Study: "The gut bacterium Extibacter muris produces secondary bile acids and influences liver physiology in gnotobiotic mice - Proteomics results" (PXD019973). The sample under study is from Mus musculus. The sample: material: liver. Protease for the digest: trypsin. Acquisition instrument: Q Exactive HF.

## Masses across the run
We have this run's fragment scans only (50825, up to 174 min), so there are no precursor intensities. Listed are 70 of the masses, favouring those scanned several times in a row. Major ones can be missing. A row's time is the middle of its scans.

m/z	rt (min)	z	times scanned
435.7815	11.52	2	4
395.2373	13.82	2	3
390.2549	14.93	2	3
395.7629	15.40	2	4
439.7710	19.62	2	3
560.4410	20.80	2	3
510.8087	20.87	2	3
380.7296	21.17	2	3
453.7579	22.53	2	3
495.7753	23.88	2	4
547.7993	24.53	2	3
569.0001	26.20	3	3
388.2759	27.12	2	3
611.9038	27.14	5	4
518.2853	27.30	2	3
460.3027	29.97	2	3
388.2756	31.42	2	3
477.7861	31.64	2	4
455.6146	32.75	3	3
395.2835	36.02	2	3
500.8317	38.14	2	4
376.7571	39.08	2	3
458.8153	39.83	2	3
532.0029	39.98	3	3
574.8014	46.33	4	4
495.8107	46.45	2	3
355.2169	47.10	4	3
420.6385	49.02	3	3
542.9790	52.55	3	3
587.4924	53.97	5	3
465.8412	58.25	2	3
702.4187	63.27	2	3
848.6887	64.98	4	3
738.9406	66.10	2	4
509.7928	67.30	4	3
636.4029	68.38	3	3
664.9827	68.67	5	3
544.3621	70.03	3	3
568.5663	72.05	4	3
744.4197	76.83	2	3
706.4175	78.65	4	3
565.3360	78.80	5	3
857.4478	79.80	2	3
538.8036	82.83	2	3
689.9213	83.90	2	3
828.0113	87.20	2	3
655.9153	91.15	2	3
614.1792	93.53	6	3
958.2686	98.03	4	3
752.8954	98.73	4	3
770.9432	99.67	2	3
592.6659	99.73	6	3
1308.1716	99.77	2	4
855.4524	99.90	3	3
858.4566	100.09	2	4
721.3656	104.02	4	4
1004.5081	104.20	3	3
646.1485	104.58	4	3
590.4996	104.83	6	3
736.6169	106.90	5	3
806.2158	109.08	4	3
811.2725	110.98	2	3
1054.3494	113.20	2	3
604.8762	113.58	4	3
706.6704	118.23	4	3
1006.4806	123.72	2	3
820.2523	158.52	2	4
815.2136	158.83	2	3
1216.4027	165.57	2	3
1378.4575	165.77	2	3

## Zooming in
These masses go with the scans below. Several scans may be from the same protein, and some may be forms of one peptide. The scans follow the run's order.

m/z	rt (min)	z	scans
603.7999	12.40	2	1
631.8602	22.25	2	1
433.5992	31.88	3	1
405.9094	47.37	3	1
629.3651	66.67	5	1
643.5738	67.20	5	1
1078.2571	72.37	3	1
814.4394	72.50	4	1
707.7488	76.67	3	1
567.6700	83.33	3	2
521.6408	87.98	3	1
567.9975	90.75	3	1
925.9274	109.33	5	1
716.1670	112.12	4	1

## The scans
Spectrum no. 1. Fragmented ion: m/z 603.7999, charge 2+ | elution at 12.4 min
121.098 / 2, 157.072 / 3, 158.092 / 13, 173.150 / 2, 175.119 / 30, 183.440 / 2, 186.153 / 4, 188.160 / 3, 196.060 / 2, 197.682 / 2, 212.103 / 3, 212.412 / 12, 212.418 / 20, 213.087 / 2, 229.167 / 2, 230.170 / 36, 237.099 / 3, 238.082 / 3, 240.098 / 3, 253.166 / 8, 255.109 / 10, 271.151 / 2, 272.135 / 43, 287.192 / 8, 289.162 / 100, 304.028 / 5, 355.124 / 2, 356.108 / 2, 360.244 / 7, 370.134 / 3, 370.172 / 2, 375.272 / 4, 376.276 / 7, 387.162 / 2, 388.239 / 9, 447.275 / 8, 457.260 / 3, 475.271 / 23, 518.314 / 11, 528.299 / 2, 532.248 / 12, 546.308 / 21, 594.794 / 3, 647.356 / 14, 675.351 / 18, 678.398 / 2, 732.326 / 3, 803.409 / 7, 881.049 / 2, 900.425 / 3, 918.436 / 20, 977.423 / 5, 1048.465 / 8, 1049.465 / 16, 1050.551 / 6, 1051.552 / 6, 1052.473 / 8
Match: [TMT6plex]-GTSAEQDNR 0.99
Source protein: Serine/arginine repetitive matrix protein 1 (Srrm1, Q52KI8)
Ions assigned:
- 175.119: y(1)
- 289.162: y(2)
- 532.248: y(4)
- 732.326: y(6)
- 287.192: b(1)
- 388.239: b(2)
- 475.271: b(3)
- 546.308: b(4)
- 675.351: b(5)
- 803.409: b(6)
- 918.436: b(7)
- 158.092: y(1)-17
- 271.151: y(2)-18
- 272.135: y(2)-17
- 387.162: y(3)-17
- 457.260: b(3)-18
- 528.299: b(4)-18
- 900.425: b(7)-18
- 360.244: a(2)
- 447.275: a(3)
- 518.314: a(4)
- 647.356: a(5)
- 594.794: prec-18^2
- 230.170: cleaved tag

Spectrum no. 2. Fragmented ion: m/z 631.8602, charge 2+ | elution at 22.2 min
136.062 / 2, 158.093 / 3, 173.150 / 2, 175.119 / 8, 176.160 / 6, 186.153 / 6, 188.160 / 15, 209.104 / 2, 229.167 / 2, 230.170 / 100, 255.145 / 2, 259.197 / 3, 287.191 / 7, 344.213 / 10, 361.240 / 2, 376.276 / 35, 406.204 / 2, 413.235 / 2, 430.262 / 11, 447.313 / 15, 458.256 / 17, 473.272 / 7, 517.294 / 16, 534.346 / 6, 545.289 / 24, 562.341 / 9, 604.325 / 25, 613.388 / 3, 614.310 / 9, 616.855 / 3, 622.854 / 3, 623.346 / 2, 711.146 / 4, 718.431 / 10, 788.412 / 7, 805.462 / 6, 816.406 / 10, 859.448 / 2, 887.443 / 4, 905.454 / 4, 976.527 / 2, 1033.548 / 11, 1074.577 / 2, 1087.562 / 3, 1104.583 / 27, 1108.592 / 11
Match: [TMT6plex]-GGNSSPSAK[TMT6plex] 0.99
Source protein: Large ribosomal subunit protein P2 (Rplp2, P99027)
Ions assigned:
- 376.276: y(1)
- 447.313: y(2)
- 534.346: y(3)
- 718.431: y(5)
- 805.462: y(6)
- 976.527: y(8)
- 287.191: b(1)
- 344.213: b(2)
- 458.256: b(3)
- 545.289: b(4)
- 816.406: b(7)
- 887.443: b(8)
- 613.388: y(4)-18
- 614.310: b(5)-18
- 259.197: a(1)
- 430.262: a(3)
- 517.294: a(4)
- 788.412: a(7)
- 859.448: a(8)
- 622.854: prec-18^2
- 623.346: prec-17^2
- 230.170: cleaved tag

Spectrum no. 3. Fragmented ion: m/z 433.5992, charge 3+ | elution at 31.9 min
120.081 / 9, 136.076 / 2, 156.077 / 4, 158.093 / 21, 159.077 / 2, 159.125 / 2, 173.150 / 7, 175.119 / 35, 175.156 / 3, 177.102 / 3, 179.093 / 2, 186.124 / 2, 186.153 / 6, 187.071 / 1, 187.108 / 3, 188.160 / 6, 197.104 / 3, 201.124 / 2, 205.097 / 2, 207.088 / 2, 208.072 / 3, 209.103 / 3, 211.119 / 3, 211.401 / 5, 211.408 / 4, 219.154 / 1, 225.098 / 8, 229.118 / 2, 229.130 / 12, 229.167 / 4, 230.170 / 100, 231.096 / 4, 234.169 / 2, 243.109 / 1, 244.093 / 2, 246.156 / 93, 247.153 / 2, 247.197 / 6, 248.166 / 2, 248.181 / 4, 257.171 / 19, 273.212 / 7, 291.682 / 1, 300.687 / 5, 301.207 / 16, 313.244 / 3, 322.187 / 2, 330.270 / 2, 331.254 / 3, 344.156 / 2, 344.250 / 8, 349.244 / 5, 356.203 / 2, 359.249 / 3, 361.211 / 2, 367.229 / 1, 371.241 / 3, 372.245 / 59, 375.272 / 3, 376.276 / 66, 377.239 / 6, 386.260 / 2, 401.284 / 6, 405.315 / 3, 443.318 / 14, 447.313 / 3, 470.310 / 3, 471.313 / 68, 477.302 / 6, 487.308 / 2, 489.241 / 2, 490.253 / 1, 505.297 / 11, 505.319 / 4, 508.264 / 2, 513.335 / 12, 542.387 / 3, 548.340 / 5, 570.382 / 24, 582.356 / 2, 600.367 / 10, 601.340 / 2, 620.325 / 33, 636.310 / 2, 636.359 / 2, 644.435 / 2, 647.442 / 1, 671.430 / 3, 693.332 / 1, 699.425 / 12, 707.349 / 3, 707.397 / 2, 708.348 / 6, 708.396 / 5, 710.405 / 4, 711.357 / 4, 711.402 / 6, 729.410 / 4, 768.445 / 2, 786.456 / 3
Match: [TMT6plex]-AAVVESHK[TMT6plex] 0.99
Source protein: Glutathione reductase, mitochondrial (Gsr, P47791)
Ions assigned:
- 376.276: y(1)
- 513.335: y(2)
- 257.171: y(2)^2
- 600.367: y(3)
- 300.687: y(3)^2
- 729.410: y(4)
- 301.207: b(1)
- 372.245: b(2)
- 471.313: b(3)
- 570.382: b(4)
- 699.425: b(5)
- 786.456: b(6)
- 359.249: y(1)-17
- 582.356: y(3)-18
- 291.682: y(3)-18^2
- 711.402: y(4)-18
- 356.203: y(4)-18^2
- 768.445: b(6)-18
- 273.212: a(1)
- 344.250: a(2)
- 443.318: a(3)
- 542.387: a(4)
- 671.430: a(5)
- 230.170: cleaved tag

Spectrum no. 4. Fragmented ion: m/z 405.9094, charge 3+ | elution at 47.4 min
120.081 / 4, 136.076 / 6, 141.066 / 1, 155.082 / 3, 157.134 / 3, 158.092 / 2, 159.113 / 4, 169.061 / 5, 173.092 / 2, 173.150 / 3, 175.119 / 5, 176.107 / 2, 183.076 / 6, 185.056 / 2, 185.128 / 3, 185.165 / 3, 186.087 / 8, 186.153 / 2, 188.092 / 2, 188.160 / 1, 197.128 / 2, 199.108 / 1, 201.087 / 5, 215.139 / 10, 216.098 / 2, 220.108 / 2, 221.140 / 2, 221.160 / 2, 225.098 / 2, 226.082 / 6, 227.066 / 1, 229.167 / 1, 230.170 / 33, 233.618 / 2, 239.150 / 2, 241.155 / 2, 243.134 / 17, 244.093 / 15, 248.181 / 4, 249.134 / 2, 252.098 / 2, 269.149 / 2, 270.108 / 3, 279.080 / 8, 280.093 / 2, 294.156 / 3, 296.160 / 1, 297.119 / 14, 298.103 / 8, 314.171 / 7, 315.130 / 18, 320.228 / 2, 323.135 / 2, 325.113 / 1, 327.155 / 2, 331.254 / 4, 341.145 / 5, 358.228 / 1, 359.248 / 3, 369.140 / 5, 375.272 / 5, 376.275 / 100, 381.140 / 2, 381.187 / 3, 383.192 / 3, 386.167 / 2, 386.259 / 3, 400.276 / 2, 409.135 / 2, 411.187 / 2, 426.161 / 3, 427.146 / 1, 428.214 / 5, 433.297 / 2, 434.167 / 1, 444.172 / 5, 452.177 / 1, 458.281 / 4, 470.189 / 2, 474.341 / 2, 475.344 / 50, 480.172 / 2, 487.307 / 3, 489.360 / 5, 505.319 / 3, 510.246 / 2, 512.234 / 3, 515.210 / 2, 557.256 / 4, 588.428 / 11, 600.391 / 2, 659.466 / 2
Match: IEANEALVK[TMT6plex] 0.99
Source protein: ATP synthase F(1) complex subunit delta, mitochondrial (Atp5f1d, Q9D3D9)
Ions assigned:
- 376.275: y(1)
- 475.344: y(2)
- 588.428: y(3)
- 659.466: y(4)
- 243.134: b(2)
- 314.171: b(3)
- 428.214: b(4)
- 557.256: b(5)
- 359.248: y(1)-17
- 296.160: b(3)-18
- 411.187: b(4)-17
- 215.139: a(2)
- 157.134: internal AL-28
- 158.092: internal AN-28
- 173.092: internal EA-28
- 183.076: internal EA-18
- 185.128: internal AL
- 186.087: internal AN
- 201.087: internal EA
- 216.098: internal NE-28
- 226.082: internal NE-18
- 244.093: internal NE
- 297.119: internal EAN-18
- 315.130: internal EAN
- 386.167: internal ANEA
- 444.172: internal EANE
- 230.170: cleaved tag

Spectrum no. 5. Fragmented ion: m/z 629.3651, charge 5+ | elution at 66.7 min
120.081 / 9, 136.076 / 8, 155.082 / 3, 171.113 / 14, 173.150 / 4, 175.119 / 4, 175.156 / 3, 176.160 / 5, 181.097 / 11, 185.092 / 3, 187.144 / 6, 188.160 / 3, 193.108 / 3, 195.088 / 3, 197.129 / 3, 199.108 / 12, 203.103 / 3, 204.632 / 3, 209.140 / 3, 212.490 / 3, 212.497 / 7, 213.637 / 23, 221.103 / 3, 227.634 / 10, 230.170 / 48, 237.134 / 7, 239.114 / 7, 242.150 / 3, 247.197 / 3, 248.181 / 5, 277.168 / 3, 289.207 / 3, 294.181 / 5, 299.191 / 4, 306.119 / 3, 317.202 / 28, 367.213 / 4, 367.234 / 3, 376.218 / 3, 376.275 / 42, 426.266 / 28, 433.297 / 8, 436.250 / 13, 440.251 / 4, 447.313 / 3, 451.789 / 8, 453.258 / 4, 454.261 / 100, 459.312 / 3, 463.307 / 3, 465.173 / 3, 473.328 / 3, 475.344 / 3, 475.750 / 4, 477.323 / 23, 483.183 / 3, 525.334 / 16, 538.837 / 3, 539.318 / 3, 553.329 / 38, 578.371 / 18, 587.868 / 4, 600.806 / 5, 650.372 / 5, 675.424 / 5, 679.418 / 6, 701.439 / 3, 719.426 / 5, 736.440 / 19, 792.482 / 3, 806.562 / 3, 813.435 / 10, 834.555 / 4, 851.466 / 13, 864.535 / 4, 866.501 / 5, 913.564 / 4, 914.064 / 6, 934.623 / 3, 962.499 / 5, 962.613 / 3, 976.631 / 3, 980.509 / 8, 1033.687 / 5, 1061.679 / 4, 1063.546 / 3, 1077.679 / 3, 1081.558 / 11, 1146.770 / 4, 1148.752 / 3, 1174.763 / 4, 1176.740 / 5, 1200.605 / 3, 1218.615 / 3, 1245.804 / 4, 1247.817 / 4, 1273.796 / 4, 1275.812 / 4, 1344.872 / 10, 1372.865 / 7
Match: [TMT6plex]-SHVPTLQVLRPGLVVVHTEDGTTTK[TMT6plex] 0.99
Source protein: ATP synthase F(1) complex subunit delta, mitochondrial (Atp5f1d, Q9D3D9)
Ions assigned:
- 376.275: y(1)
- 477.323: y(2)
- 578.371: y(3)
- 679.418: y(4)
- 736.440: y(5)
- 851.466: y(6)
- 980.509: y(7)
- 1081.558: y(8)
- 1218.615: y(9)
- 317.202: b(1)
- 454.261: b(2)
- 227.634: b(2)^2
- 553.329: b(3)
- 277.168: b(3)^2
- 376.218: b(5)^2
- 913.564: b(15)^2
- 459.312: y(2)-18
- 962.499: y(7)-18
- 1063.546: y(8)-18
- 1200.605: y(9)-18
- 600.806: y(9)-18^2
- 436.250: b(2)-18
- 367.213: b(5)-18^2
- 289.207: a(1)
- 426.266: a(2)
- 525.334: a(3)
- 155.082: internal PG
- 171.113: internal GL
- 181.097: internal PT-18
- 185.092: internal TT-18
- 197.129: internal VP
- 199.108: internal PT
- 203.103: internal TT
- 209.140: internal HV-28
- 221.103: internal HT-18
- 237.134: internal HV
- 239.114: internal HT
- 242.150: internal LQ
- 367.234: internal PGLV
- 440.251: internal PTLQ
- 483.183: internal HTED
- 539.318: internal PTLQV
- 230.170: cleaved tag
- 914.064: b(15)^2+i

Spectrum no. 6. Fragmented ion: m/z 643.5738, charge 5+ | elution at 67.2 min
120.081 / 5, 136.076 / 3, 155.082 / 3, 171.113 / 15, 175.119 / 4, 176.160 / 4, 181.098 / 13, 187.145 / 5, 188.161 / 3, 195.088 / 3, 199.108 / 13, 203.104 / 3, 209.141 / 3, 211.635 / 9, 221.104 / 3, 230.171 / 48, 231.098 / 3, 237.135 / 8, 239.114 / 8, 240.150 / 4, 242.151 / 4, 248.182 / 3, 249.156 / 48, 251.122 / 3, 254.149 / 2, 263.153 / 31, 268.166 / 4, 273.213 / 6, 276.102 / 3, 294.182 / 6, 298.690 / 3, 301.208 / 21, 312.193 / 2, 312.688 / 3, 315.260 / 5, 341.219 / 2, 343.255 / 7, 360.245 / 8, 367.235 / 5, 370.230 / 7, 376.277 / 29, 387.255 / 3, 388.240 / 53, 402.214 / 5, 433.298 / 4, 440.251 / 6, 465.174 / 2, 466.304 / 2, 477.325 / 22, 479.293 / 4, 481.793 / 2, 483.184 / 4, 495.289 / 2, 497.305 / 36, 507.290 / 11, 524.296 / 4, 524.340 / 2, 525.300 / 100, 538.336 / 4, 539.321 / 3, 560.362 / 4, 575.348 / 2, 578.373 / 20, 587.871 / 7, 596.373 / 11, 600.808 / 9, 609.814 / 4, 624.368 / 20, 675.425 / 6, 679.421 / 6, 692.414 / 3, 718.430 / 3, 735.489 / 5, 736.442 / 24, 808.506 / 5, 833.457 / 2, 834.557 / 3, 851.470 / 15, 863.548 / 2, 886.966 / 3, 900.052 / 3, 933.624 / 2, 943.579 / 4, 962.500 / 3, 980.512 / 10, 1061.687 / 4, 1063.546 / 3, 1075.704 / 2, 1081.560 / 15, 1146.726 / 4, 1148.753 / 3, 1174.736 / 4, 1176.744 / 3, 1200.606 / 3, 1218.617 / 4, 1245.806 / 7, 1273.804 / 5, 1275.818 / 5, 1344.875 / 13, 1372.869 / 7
Compared with scan 5, this peptide measures about 71.04 Da heavier. Recurring here: scan 5's y(2), y(3), y(4), y(5), y(6), y(7), y(8) and y(9). Shifted by that mass, divided by the ion's charge: scan 5's b(1) to 388.240 (b(2) here), b(2) to 525.300 (b(3) here), b(2)^2 to 263.153 (b(3)^2 here), b(3) to 624.368 (b(4) here), b(3)^2 to 312.688 (b(4)^2 here).
Match: [TMT6plex]-ASHVPTLQVLRPGLVVVHTEDGTTTK[TMT6plex] 0.99
Source protein: ATP synthase F(1) complex subunit delta, mitochondrial (Atp5f1d, Q9D3D9)
Ions assigned:
- 376.277: y(1)
- 477.325: y(2)
- 578.373: y(3)
- 679.421: y(4)
- 736.442: y(5)
- 851.470: y(6)
- 980.512: y(7)
- 1081.560: y(8)
- 1218.617: y(9)
- 609.814: y(9)^2
- 301.208: b(1)
- 388.240: b(2)
- 525.300: b(3)
- 263.153: b(3)^2
- 624.368: b(4)
- 312.688: b(4)^2
- 560.362: y(3)-18
- 718.430: y(5)-18
- 833.457: y(6)-18
- 962.500: y(7)-18
- 1063.546: y(8)-18
- 1200.606: y(9)-18
- 600.808: y(9)-18^2
- 370.230: b(2)-18
- 507.290: b(3)-18
- 254.149: b(3)-18^2
- 273.213: a(1)
- 360.245: a(2)
- 497.305: a(3)
- 596.373: a(4)
- 155.082: internal PG
- 171.113: internal GL
- 181.098: internal PT-18
- 199.108: internal PT
- 203.104: internal TT
- 209.141: internal HV-28
- 221.104: internal HT-18
- 231.098: internal TE
- 237.135: internal HV
- 239.114: internal HT
- 242.151: internal LQ
- 268.166: internal PGL
- 294.182: internal PTL-18
- 312.193: internal PTL
- 341.219: internal LQV
- 367.235: internal PGLV
- 440.251: internal PTLQ
- 466.304: internal PGLVV
- 483.184: internal HTED
- 539.321: internal PTLQV
- 230.171: cleaved tag

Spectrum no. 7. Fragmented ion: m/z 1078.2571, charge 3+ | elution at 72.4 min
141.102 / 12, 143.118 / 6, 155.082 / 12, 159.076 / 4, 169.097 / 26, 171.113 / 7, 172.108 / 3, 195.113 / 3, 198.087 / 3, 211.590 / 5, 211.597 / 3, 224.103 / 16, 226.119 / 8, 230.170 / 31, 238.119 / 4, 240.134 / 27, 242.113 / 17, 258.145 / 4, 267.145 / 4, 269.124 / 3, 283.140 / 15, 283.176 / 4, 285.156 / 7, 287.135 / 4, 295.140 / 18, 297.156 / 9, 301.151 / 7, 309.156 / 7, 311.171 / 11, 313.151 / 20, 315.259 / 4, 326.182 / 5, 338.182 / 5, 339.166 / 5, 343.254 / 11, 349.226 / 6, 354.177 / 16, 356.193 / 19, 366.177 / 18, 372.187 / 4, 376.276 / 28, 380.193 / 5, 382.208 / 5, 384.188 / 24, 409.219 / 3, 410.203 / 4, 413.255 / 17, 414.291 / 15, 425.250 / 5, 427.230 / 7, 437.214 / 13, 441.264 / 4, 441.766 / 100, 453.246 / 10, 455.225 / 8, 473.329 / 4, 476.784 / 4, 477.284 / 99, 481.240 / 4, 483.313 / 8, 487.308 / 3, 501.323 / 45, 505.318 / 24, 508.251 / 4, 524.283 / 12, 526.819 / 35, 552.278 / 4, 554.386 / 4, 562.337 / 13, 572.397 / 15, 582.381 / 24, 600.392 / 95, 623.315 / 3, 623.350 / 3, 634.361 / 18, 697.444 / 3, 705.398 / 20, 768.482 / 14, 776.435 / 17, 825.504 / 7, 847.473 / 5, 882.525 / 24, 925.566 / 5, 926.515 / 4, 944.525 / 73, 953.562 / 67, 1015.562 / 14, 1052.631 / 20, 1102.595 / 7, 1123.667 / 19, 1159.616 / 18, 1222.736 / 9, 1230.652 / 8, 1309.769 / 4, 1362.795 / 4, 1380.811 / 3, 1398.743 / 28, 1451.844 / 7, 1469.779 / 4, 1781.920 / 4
Match: [TMT6plex]-LASVPAGGAVAVSAAPGSAAPAAGSAPAAAEEK[TMT6plex] 0.99
Source protein: Large ribosomal subunit protein P2 (Rplp2, P99027)
Ions assigned:
- 376.276: y(1)
- 505.318: y(2)
- 634.361: y(3)
- 705.398: y(4)
- 776.435: y(5)
- 847.473: y(6)
- 944.525: y(7)
- 1015.562: y(8)
- 1102.595: y(9)
- 1159.616: y(10)
- 1230.652: y(11)
- 1398.743: y(13)
- 1469.779: y(14)
- 1781.920: y(18)
- 343.254: b(1)
- 414.291: b(2)
- 501.323: b(3)
- 600.392: b(4)
- 697.444: b(5)
- 768.482: b(6)
- 825.504: b(7)
- 882.525: b(8)
- 953.562: b(9)
- 1052.631: b(10)
- 1123.667: b(11)
- 1222.736: b(12)
- 1309.769: b(13)
- 1380.811: b(14)
- 1451.844: b(15)
- 487.308: y(2)-18
- 926.515: y(7)-18
- 483.313: b(3)-18
- 582.381: b(4)-18
- 1362.795: b(14)-18
- 315.259: a(1)
- 473.329: a(3)
- 572.397: a(4)
- 925.566: a(9)
- 141.102: internal PA-28
- 143.118: internal AV-28
- 155.082: internal PG
- 159.076: internal AS
- 169.097: internal PA
- 171.113: internal AV
- 224.103: internal PGS-18
- 226.119: internal PAG
- 240.134: internal AAP
- 242.113: internal PGS
- 258.145: internal ASV
- 283.140: internal PAGG
- 285.156: internal GGAV
- 287.135: internal GSAA
- 297.156: internal AAPG
- 311.171: internal AAPA
- 313.151: internal APGS
- 354.177: internal PAGGA
- 384.188: internal PGSAA
- 453.246: internal PAGGAV
- 455.225: internal PAAGSA
- 481.240: internal PGSAAP
- 230.170: cleaved tag

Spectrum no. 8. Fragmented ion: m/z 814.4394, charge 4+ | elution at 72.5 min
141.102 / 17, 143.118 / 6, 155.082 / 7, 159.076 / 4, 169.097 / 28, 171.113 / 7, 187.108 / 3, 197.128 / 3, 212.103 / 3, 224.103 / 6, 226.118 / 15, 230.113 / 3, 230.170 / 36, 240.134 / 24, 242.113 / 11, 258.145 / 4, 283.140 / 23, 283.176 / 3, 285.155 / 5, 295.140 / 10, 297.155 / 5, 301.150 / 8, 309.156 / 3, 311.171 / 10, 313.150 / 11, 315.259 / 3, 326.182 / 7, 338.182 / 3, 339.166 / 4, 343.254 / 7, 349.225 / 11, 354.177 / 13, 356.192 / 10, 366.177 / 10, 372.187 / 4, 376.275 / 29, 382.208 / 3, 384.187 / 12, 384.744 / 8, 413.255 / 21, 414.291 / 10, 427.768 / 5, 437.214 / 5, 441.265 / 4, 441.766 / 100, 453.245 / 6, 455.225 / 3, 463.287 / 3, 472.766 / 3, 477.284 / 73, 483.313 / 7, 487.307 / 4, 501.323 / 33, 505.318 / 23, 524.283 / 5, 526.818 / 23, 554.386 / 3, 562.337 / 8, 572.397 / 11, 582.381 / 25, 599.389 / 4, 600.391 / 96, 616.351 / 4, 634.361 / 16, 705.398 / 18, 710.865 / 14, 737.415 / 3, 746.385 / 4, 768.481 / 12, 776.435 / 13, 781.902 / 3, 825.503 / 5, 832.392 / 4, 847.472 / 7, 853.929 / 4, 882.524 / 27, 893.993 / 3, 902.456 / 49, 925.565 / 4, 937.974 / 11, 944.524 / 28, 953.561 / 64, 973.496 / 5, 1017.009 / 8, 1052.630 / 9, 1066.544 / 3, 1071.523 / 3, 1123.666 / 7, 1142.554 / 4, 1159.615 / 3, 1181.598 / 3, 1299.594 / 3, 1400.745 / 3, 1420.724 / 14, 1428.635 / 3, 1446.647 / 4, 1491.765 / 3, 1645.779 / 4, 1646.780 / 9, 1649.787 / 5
Match: unknown

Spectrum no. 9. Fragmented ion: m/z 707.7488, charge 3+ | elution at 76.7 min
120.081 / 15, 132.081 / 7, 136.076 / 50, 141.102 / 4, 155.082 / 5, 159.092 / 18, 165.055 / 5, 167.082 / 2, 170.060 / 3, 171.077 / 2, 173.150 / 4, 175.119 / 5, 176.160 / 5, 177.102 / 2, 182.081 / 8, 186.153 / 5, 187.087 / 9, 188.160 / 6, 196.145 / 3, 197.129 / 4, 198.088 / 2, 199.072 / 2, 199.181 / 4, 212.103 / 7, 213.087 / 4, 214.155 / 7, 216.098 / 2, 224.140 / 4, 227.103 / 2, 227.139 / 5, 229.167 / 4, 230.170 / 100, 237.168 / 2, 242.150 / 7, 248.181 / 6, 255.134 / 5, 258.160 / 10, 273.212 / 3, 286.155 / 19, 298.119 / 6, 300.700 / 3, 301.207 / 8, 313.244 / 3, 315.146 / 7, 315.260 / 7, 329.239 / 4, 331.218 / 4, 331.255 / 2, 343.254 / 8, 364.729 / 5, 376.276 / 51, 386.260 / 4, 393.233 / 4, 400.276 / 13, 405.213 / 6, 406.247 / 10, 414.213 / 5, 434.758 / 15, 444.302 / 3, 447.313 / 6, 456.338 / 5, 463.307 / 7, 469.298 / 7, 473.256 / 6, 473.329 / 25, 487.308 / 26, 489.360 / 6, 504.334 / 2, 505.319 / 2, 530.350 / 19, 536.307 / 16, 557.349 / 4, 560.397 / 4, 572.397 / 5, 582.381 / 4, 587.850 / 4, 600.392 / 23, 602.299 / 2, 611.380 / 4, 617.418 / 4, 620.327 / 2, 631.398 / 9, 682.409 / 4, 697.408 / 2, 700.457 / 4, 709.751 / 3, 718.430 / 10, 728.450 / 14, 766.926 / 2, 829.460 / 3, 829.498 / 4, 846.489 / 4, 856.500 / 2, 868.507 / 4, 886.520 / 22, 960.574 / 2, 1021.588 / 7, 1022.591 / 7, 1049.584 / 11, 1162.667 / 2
Match: [TMT6plex]-AVSIQTGYLIQSTGPK[TMT6plex] 0.99
Source protein: START domain-containing protein 10 (Stard10, Q9JMD3)
Ions assigned:
- 376.276: y(1)
- 473.329: y(2)
- 237.168: y(2)^2
- 530.350: y(3)
- 631.398: y(4)
- 718.430: y(5)
- 846.489: y(6)
- 301.207: b(1)
- 400.276: b(2)
- 487.308: b(3)
- 600.392: b(4)
- 728.450: b(5)
- 829.498: b(6)
- 886.520: b(7)
- 1049.584: b(8)
- 1162.667: b(9)
- 829.460: y(6)-17
- 469.298: b(3)-18
- 582.381: b(4)-18
- 868.507: b(7)-18
- 273.212: a(1)
- 572.397: a(4)
- 700.457: a(5)
- 1021.588: a(8)
- 136.076: Imm-Y
- 230.170: cleaved tag
- 1022.591: a(8)+i

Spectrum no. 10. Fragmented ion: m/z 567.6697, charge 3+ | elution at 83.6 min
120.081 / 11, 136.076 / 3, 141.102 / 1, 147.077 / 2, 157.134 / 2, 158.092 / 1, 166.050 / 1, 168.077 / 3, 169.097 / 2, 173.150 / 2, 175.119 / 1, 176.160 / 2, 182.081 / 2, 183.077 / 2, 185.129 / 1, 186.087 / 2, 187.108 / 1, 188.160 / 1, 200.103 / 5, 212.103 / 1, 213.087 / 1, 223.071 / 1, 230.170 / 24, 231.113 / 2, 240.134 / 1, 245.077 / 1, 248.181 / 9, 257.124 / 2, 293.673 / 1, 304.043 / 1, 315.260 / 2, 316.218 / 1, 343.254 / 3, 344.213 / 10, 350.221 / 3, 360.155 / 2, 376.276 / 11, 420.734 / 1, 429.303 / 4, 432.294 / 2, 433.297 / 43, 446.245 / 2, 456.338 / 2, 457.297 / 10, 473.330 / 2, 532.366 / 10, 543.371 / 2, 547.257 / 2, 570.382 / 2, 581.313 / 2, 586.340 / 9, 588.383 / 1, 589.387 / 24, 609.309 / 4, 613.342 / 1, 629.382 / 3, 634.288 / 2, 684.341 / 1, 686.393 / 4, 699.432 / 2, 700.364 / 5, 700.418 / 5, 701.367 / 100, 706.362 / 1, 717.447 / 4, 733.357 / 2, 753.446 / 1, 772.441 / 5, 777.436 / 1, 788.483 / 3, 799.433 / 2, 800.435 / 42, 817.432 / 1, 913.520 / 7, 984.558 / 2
Match: [TMT6plex]-NIEDVIAQGVGK[TMT6plex] 0.99
Source protein: Large ribosomal subunit protein P2 (Rplp2, P99027)
Ions assigned:
- 376.276: y(1)
- 433.297: y(2)
- 532.366: y(3)
- 589.387: y(4)
- 717.447: y(5)
- 788.483: y(6)
- 344.213: b(1)
- 457.297: b(2)
- 586.340: b(3)
- 701.367: b(4)
- 800.435: b(5)
- 913.520: b(6)
- 984.558: b(7)
- 700.418: y(5)-17
- 684.341: b(4)-17
- 316.218: a(1)
- 429.303: a(2)
- 772.441: a(5)
- 157.134: internal IA-28
- 158.092: internal QG-28
- 185.129: internal IA
- 186.087: internal QG
- 200.103: internal AQ
- 245.077: internal ED
- 257.124: internal AQG
- 230.170: cleaved tag

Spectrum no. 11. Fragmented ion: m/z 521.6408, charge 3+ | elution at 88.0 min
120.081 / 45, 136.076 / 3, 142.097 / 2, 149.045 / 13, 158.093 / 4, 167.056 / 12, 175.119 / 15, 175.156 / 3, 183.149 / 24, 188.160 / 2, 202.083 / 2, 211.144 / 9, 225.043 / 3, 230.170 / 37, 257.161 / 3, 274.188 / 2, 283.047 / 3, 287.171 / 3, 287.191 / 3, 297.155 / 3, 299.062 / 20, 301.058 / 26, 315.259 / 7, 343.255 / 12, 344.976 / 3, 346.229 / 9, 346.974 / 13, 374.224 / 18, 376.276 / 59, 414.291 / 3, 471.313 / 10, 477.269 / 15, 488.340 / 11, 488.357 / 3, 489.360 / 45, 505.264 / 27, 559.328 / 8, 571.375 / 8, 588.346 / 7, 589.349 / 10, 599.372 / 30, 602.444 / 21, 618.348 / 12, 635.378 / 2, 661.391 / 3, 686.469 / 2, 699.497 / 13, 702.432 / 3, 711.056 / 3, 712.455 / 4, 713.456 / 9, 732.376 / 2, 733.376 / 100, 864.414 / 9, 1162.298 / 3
Match: [TMT6plex]-GSMIDMPLLK[TMT6plex] 0.99
Source protein: Citramalyl-CoA lyase, mitochondrial (Clybl, Q8R4N0)
Ions assigned:
- 376.276: y(1)
- 489.360: y(2)
- 602.444: y(3)
- 699.497: y(4)
- 287.191: b(1)
- 374.224: b(2)
- 505.264: b(3)
- 618.348: b(4)
- 733.376: b(5)
- 864.414: b(6)
- 346.229: a(2)
- 477.269: a(3)
- 183.149: internal PL-28
- 211.144: internal PL
- 230.170: cleaved tag

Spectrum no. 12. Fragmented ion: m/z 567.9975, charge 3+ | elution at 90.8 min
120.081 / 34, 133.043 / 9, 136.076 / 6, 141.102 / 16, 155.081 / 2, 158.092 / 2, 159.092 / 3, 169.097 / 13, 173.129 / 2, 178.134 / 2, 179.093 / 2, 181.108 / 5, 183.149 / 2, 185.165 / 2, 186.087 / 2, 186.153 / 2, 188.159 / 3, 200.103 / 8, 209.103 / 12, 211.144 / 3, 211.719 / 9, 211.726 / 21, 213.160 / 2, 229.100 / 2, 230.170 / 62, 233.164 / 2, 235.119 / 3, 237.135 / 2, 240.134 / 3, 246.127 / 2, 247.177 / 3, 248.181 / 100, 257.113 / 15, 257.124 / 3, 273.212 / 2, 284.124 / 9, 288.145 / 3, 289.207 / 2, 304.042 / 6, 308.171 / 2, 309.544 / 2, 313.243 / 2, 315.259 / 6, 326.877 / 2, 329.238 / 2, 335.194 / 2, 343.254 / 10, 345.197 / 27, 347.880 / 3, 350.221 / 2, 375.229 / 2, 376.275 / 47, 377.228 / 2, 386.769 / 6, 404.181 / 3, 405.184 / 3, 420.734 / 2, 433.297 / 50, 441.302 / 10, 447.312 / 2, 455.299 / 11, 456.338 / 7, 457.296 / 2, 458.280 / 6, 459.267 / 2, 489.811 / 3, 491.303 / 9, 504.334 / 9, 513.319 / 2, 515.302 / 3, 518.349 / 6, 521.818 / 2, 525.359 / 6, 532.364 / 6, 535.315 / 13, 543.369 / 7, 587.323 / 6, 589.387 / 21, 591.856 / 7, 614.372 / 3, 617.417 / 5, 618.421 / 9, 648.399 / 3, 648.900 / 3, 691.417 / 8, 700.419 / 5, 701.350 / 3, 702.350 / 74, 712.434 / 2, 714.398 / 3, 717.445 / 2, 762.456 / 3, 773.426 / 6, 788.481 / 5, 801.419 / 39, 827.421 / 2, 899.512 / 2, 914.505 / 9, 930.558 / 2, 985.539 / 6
Relative to scan 10, the neutral mass is about 0.98 Da heavier. The peaks in common include scan 10's y(1), y(2), y(3), y(4), y(5) and y(6). Moved by the same mass: that scan's b(1) to 345.197, b(2) to 458.280, b(3) to 587.323, b(4) to 702.350, b(5) to 801.419.
Match: [TMT6plex]-N[Deamidated]IEDVIAQGVGK[TMT6plex] 0.99
Source protein: Large ribosomal subunit protein P2 (Rplp2, P99027)
Ions assigned:
- 376.275: y(1)
- 433.297: y(2)
- 532.364: y(3)
- 589.387: y(4)
- 717.445: y(5)
- 788.481: y(6)
- 345.197: b(1)
- 458.280: b(2)
- 587.323: b(3)
- 702.350: b(4)
- 801.419: b(5)
- 914.505: b(6)
- 985.539: b(7)
- 700.419: y(5)-17
- 773.426: a(5)
- 257.124: internal AQG
- 230.170: cleaved tag

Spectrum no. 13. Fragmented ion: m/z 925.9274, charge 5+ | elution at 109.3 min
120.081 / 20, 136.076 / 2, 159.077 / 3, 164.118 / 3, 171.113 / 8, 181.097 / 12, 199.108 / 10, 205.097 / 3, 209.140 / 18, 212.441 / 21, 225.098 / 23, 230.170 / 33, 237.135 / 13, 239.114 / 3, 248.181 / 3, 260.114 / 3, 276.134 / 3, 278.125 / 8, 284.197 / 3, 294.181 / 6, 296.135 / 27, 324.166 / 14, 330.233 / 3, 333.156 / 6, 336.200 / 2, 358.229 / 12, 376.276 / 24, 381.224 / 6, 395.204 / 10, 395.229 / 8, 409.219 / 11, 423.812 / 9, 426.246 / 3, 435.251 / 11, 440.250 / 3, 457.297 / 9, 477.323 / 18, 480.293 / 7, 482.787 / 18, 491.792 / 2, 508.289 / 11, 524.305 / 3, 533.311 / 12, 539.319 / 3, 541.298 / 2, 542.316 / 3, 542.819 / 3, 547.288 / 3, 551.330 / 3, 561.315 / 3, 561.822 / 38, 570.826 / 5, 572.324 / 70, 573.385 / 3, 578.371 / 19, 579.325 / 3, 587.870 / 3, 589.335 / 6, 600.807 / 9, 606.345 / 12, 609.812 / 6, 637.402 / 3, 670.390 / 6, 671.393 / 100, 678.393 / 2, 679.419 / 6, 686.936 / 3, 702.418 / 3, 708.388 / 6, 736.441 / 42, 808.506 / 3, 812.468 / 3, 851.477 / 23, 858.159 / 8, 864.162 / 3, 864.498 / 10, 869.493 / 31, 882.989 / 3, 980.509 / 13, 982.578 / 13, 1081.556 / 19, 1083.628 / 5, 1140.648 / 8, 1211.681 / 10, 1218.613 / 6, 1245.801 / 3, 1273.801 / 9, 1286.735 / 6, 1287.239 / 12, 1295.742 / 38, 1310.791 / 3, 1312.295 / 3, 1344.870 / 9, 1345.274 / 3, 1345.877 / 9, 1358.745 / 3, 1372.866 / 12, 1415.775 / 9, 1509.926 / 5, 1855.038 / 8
Compared with scan 6, this peptide measures about 1411.77 Da heavier. The peaks in common include that scan's y(2), y(3), y(4), y(5), y(7), y(8), y(9) and y(9)^2.
Match: [TMT6plex]-QVDVPTLTGAFGILASHVPTLQVLRPGLVVVHTEDGTTTK[TMT6plex] 0.99
Source protein: ATP synthase F(1) complex subunit delta, mitochondrial (Atp5f1d, Q9D3D9)
Ions assigned:
- 376.276: y(1)
- 477.323: y(2)
- 578.371: y(3)
- 679.419: y(4)
- 736.441: y(5)
- 980.509: y(7)
- 1081.556: y(8)
- 1218.613: y(9)
- 609.812: y(9)^2
- 1295.742: y(22)^2
- 864.162: y(22)^3
- 1345.274: y(23)^2
- 1286.735: y(35)^3
- 358.229: b(1)
- 457.297: b(2)
- 572.324: b(3)
- 671.393: b(4)
- 869.493: b(6)
- 982.578: b(7)
- 1083.628: b(8)
- 1140.648: b(9)
- 1211.681: b(10)
- 1358.745: b(11)
- 1415.775: b(12)
- 600.807: y(9)-18^2
- 882.989: y(15)-18^2
- 1287.239: y(22)-17^2
- 330.233: a(1)
- 159.077: internal TG
- 171.113: internal GI
- 181.097: internal PT-18
- 199.108: internal PT
- 205.097: internal FG
- 209.140: internal HV-28
- 225.098: internal SH
- 237.135: internal HV
- 239.114: internal HT
- 276.134: internal GAF
- 278.125: internal ASH-18
- 284.197: internal GIL
- 296.135: internal ASH
- 324.166: internal SHV
- 333.156: internal GAFG
- 336.200: internal VVH
- 395.204: internal ASHV
- 409.219: internal LASH
- 440.250: internal PTLQ
- 539.319: internal PTLQV
- 541.298: internal PTLTGA
- 120.081: Imm-F
- 230.170: cleaved tag

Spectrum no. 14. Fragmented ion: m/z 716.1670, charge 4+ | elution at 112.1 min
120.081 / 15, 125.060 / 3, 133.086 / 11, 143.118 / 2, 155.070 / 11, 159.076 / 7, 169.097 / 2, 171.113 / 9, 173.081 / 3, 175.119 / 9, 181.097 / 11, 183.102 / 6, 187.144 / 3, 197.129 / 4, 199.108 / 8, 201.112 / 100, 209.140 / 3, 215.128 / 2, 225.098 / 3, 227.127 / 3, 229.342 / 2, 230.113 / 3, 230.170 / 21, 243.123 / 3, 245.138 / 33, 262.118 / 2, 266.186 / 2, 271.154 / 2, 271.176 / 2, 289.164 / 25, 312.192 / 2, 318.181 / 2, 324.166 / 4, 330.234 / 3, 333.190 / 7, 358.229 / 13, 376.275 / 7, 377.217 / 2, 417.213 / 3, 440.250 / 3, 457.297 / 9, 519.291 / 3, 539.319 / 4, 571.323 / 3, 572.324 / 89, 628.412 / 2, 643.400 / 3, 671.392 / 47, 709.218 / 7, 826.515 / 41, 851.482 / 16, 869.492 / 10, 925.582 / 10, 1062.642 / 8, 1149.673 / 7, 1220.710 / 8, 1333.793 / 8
Compared with scan 13, this peptide measures about 1763.96 Da lighter. Recurring here: that scan's b(1), b(2), b(3), b(4) and b(6).
Match: [TMT6plex]-QVDVPTLTGAFGILASHVPTLQVLR 0.99
Source protein: ATP synthase F(1) complex subunit delta, mitochondrial (Atp5f1d, Q9D3D9)
Ions assigned:
- 175.119: y(1)
- 628.412: y(5)
- 826.515: y(7)
- 925.582: y(8)
- 1062.642: y(9)
- 1149.673: y(10)
- 1220.710: y(11)
- 1333.793: y(12)
- 358.229: b(1)
- 457.297: b(2)
- 572.324: b(3)
- 671.392: b(4)
- 869.492: b(6)
- 271.176: y(2)-17
- 851.482: b(6)-18
- 330.234: a(1)
- 643.400: a(4)
- 143.118: internal GI-28
- 159.076: internal TG
- 171.113: internal GI
- 181.097: internal PT-18
- 197.129: internal VP
- 199.108: internal PT
- 225.098: internal SH
- 230.113: internal TGA
- 312.192: internal PTL
- 318.181: internal FGI
- 324.166: internal SHV
- 440.250: internal PTLQ
- 539.319: internal PTLQV
- 120.081: Imm-F
- 230.170: cleaved tag

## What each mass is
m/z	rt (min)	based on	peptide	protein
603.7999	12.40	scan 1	[TMT6plex]-GTSAEQDNR	Srrm1
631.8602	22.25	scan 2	[TMT6plex]-GGNSSPSAK[TMT6plex]	Rplp2
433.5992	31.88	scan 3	[TMT6plex]-AAVVESHK[TMT6plex]	Gsr
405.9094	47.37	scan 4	IEANEALVK[TMT6plex]	Atp5f1d
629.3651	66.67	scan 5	[TMT6plex]-SHVPTLQVLRPGLVVVHTEDGTTTK[TMT6plex]	Atp5f1d
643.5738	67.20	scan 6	[TMT6plex]-ASHVPTLQVLRPGLVVVHTEDGTTTK[TMT6plex]	Atp5f1d
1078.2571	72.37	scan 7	[TMT6plex]-LASVPAGGAVAVSAAPGSAAPAAGSAPAAAEEK[TMT6plex]	Rplp2
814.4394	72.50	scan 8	unlabelled	-
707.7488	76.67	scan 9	[TMT6plex]-AVSIQTGYLIQSTGPK[TMT6plex]	Stard10
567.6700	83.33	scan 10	[TMT6plex]-NIEDVIAQGVGK[TMT6plex]	Rplp2
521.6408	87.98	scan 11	[TMT6plex]-GSMIDMPLLK[TMT6plex]	Clybl
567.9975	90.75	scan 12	[TMT6plex]-N[Deamidated]IEDVIAQGVGK[TMT6plex]	Rplp2
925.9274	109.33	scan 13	[TMT6plex]-QVDVPTLTGAFGILASHVPTLQVLRPGLVVVHTEDGTTTK[TMT6plex]	Atp5f1d
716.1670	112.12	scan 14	[TMT6plex]-QVDVPTLTGAFGILASHVPTLQVLR	Atp5f1d

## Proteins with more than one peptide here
- Scans 2, 7, 10 and 12: 3 peptides of Large ribosomal subunit protein P2 (Rplp2, P99027). These scans cover residues 13-21 and 50-94 of its 115 residues.
- Scans 4, 5, 6, 13 and 14: 5 peptides of ATP synthase F(1) complex subunit delta, mitochondrial (Atp5f1d, Q9D3D9). These scans cover residues 57-96 and 157-165 of its 168 residues.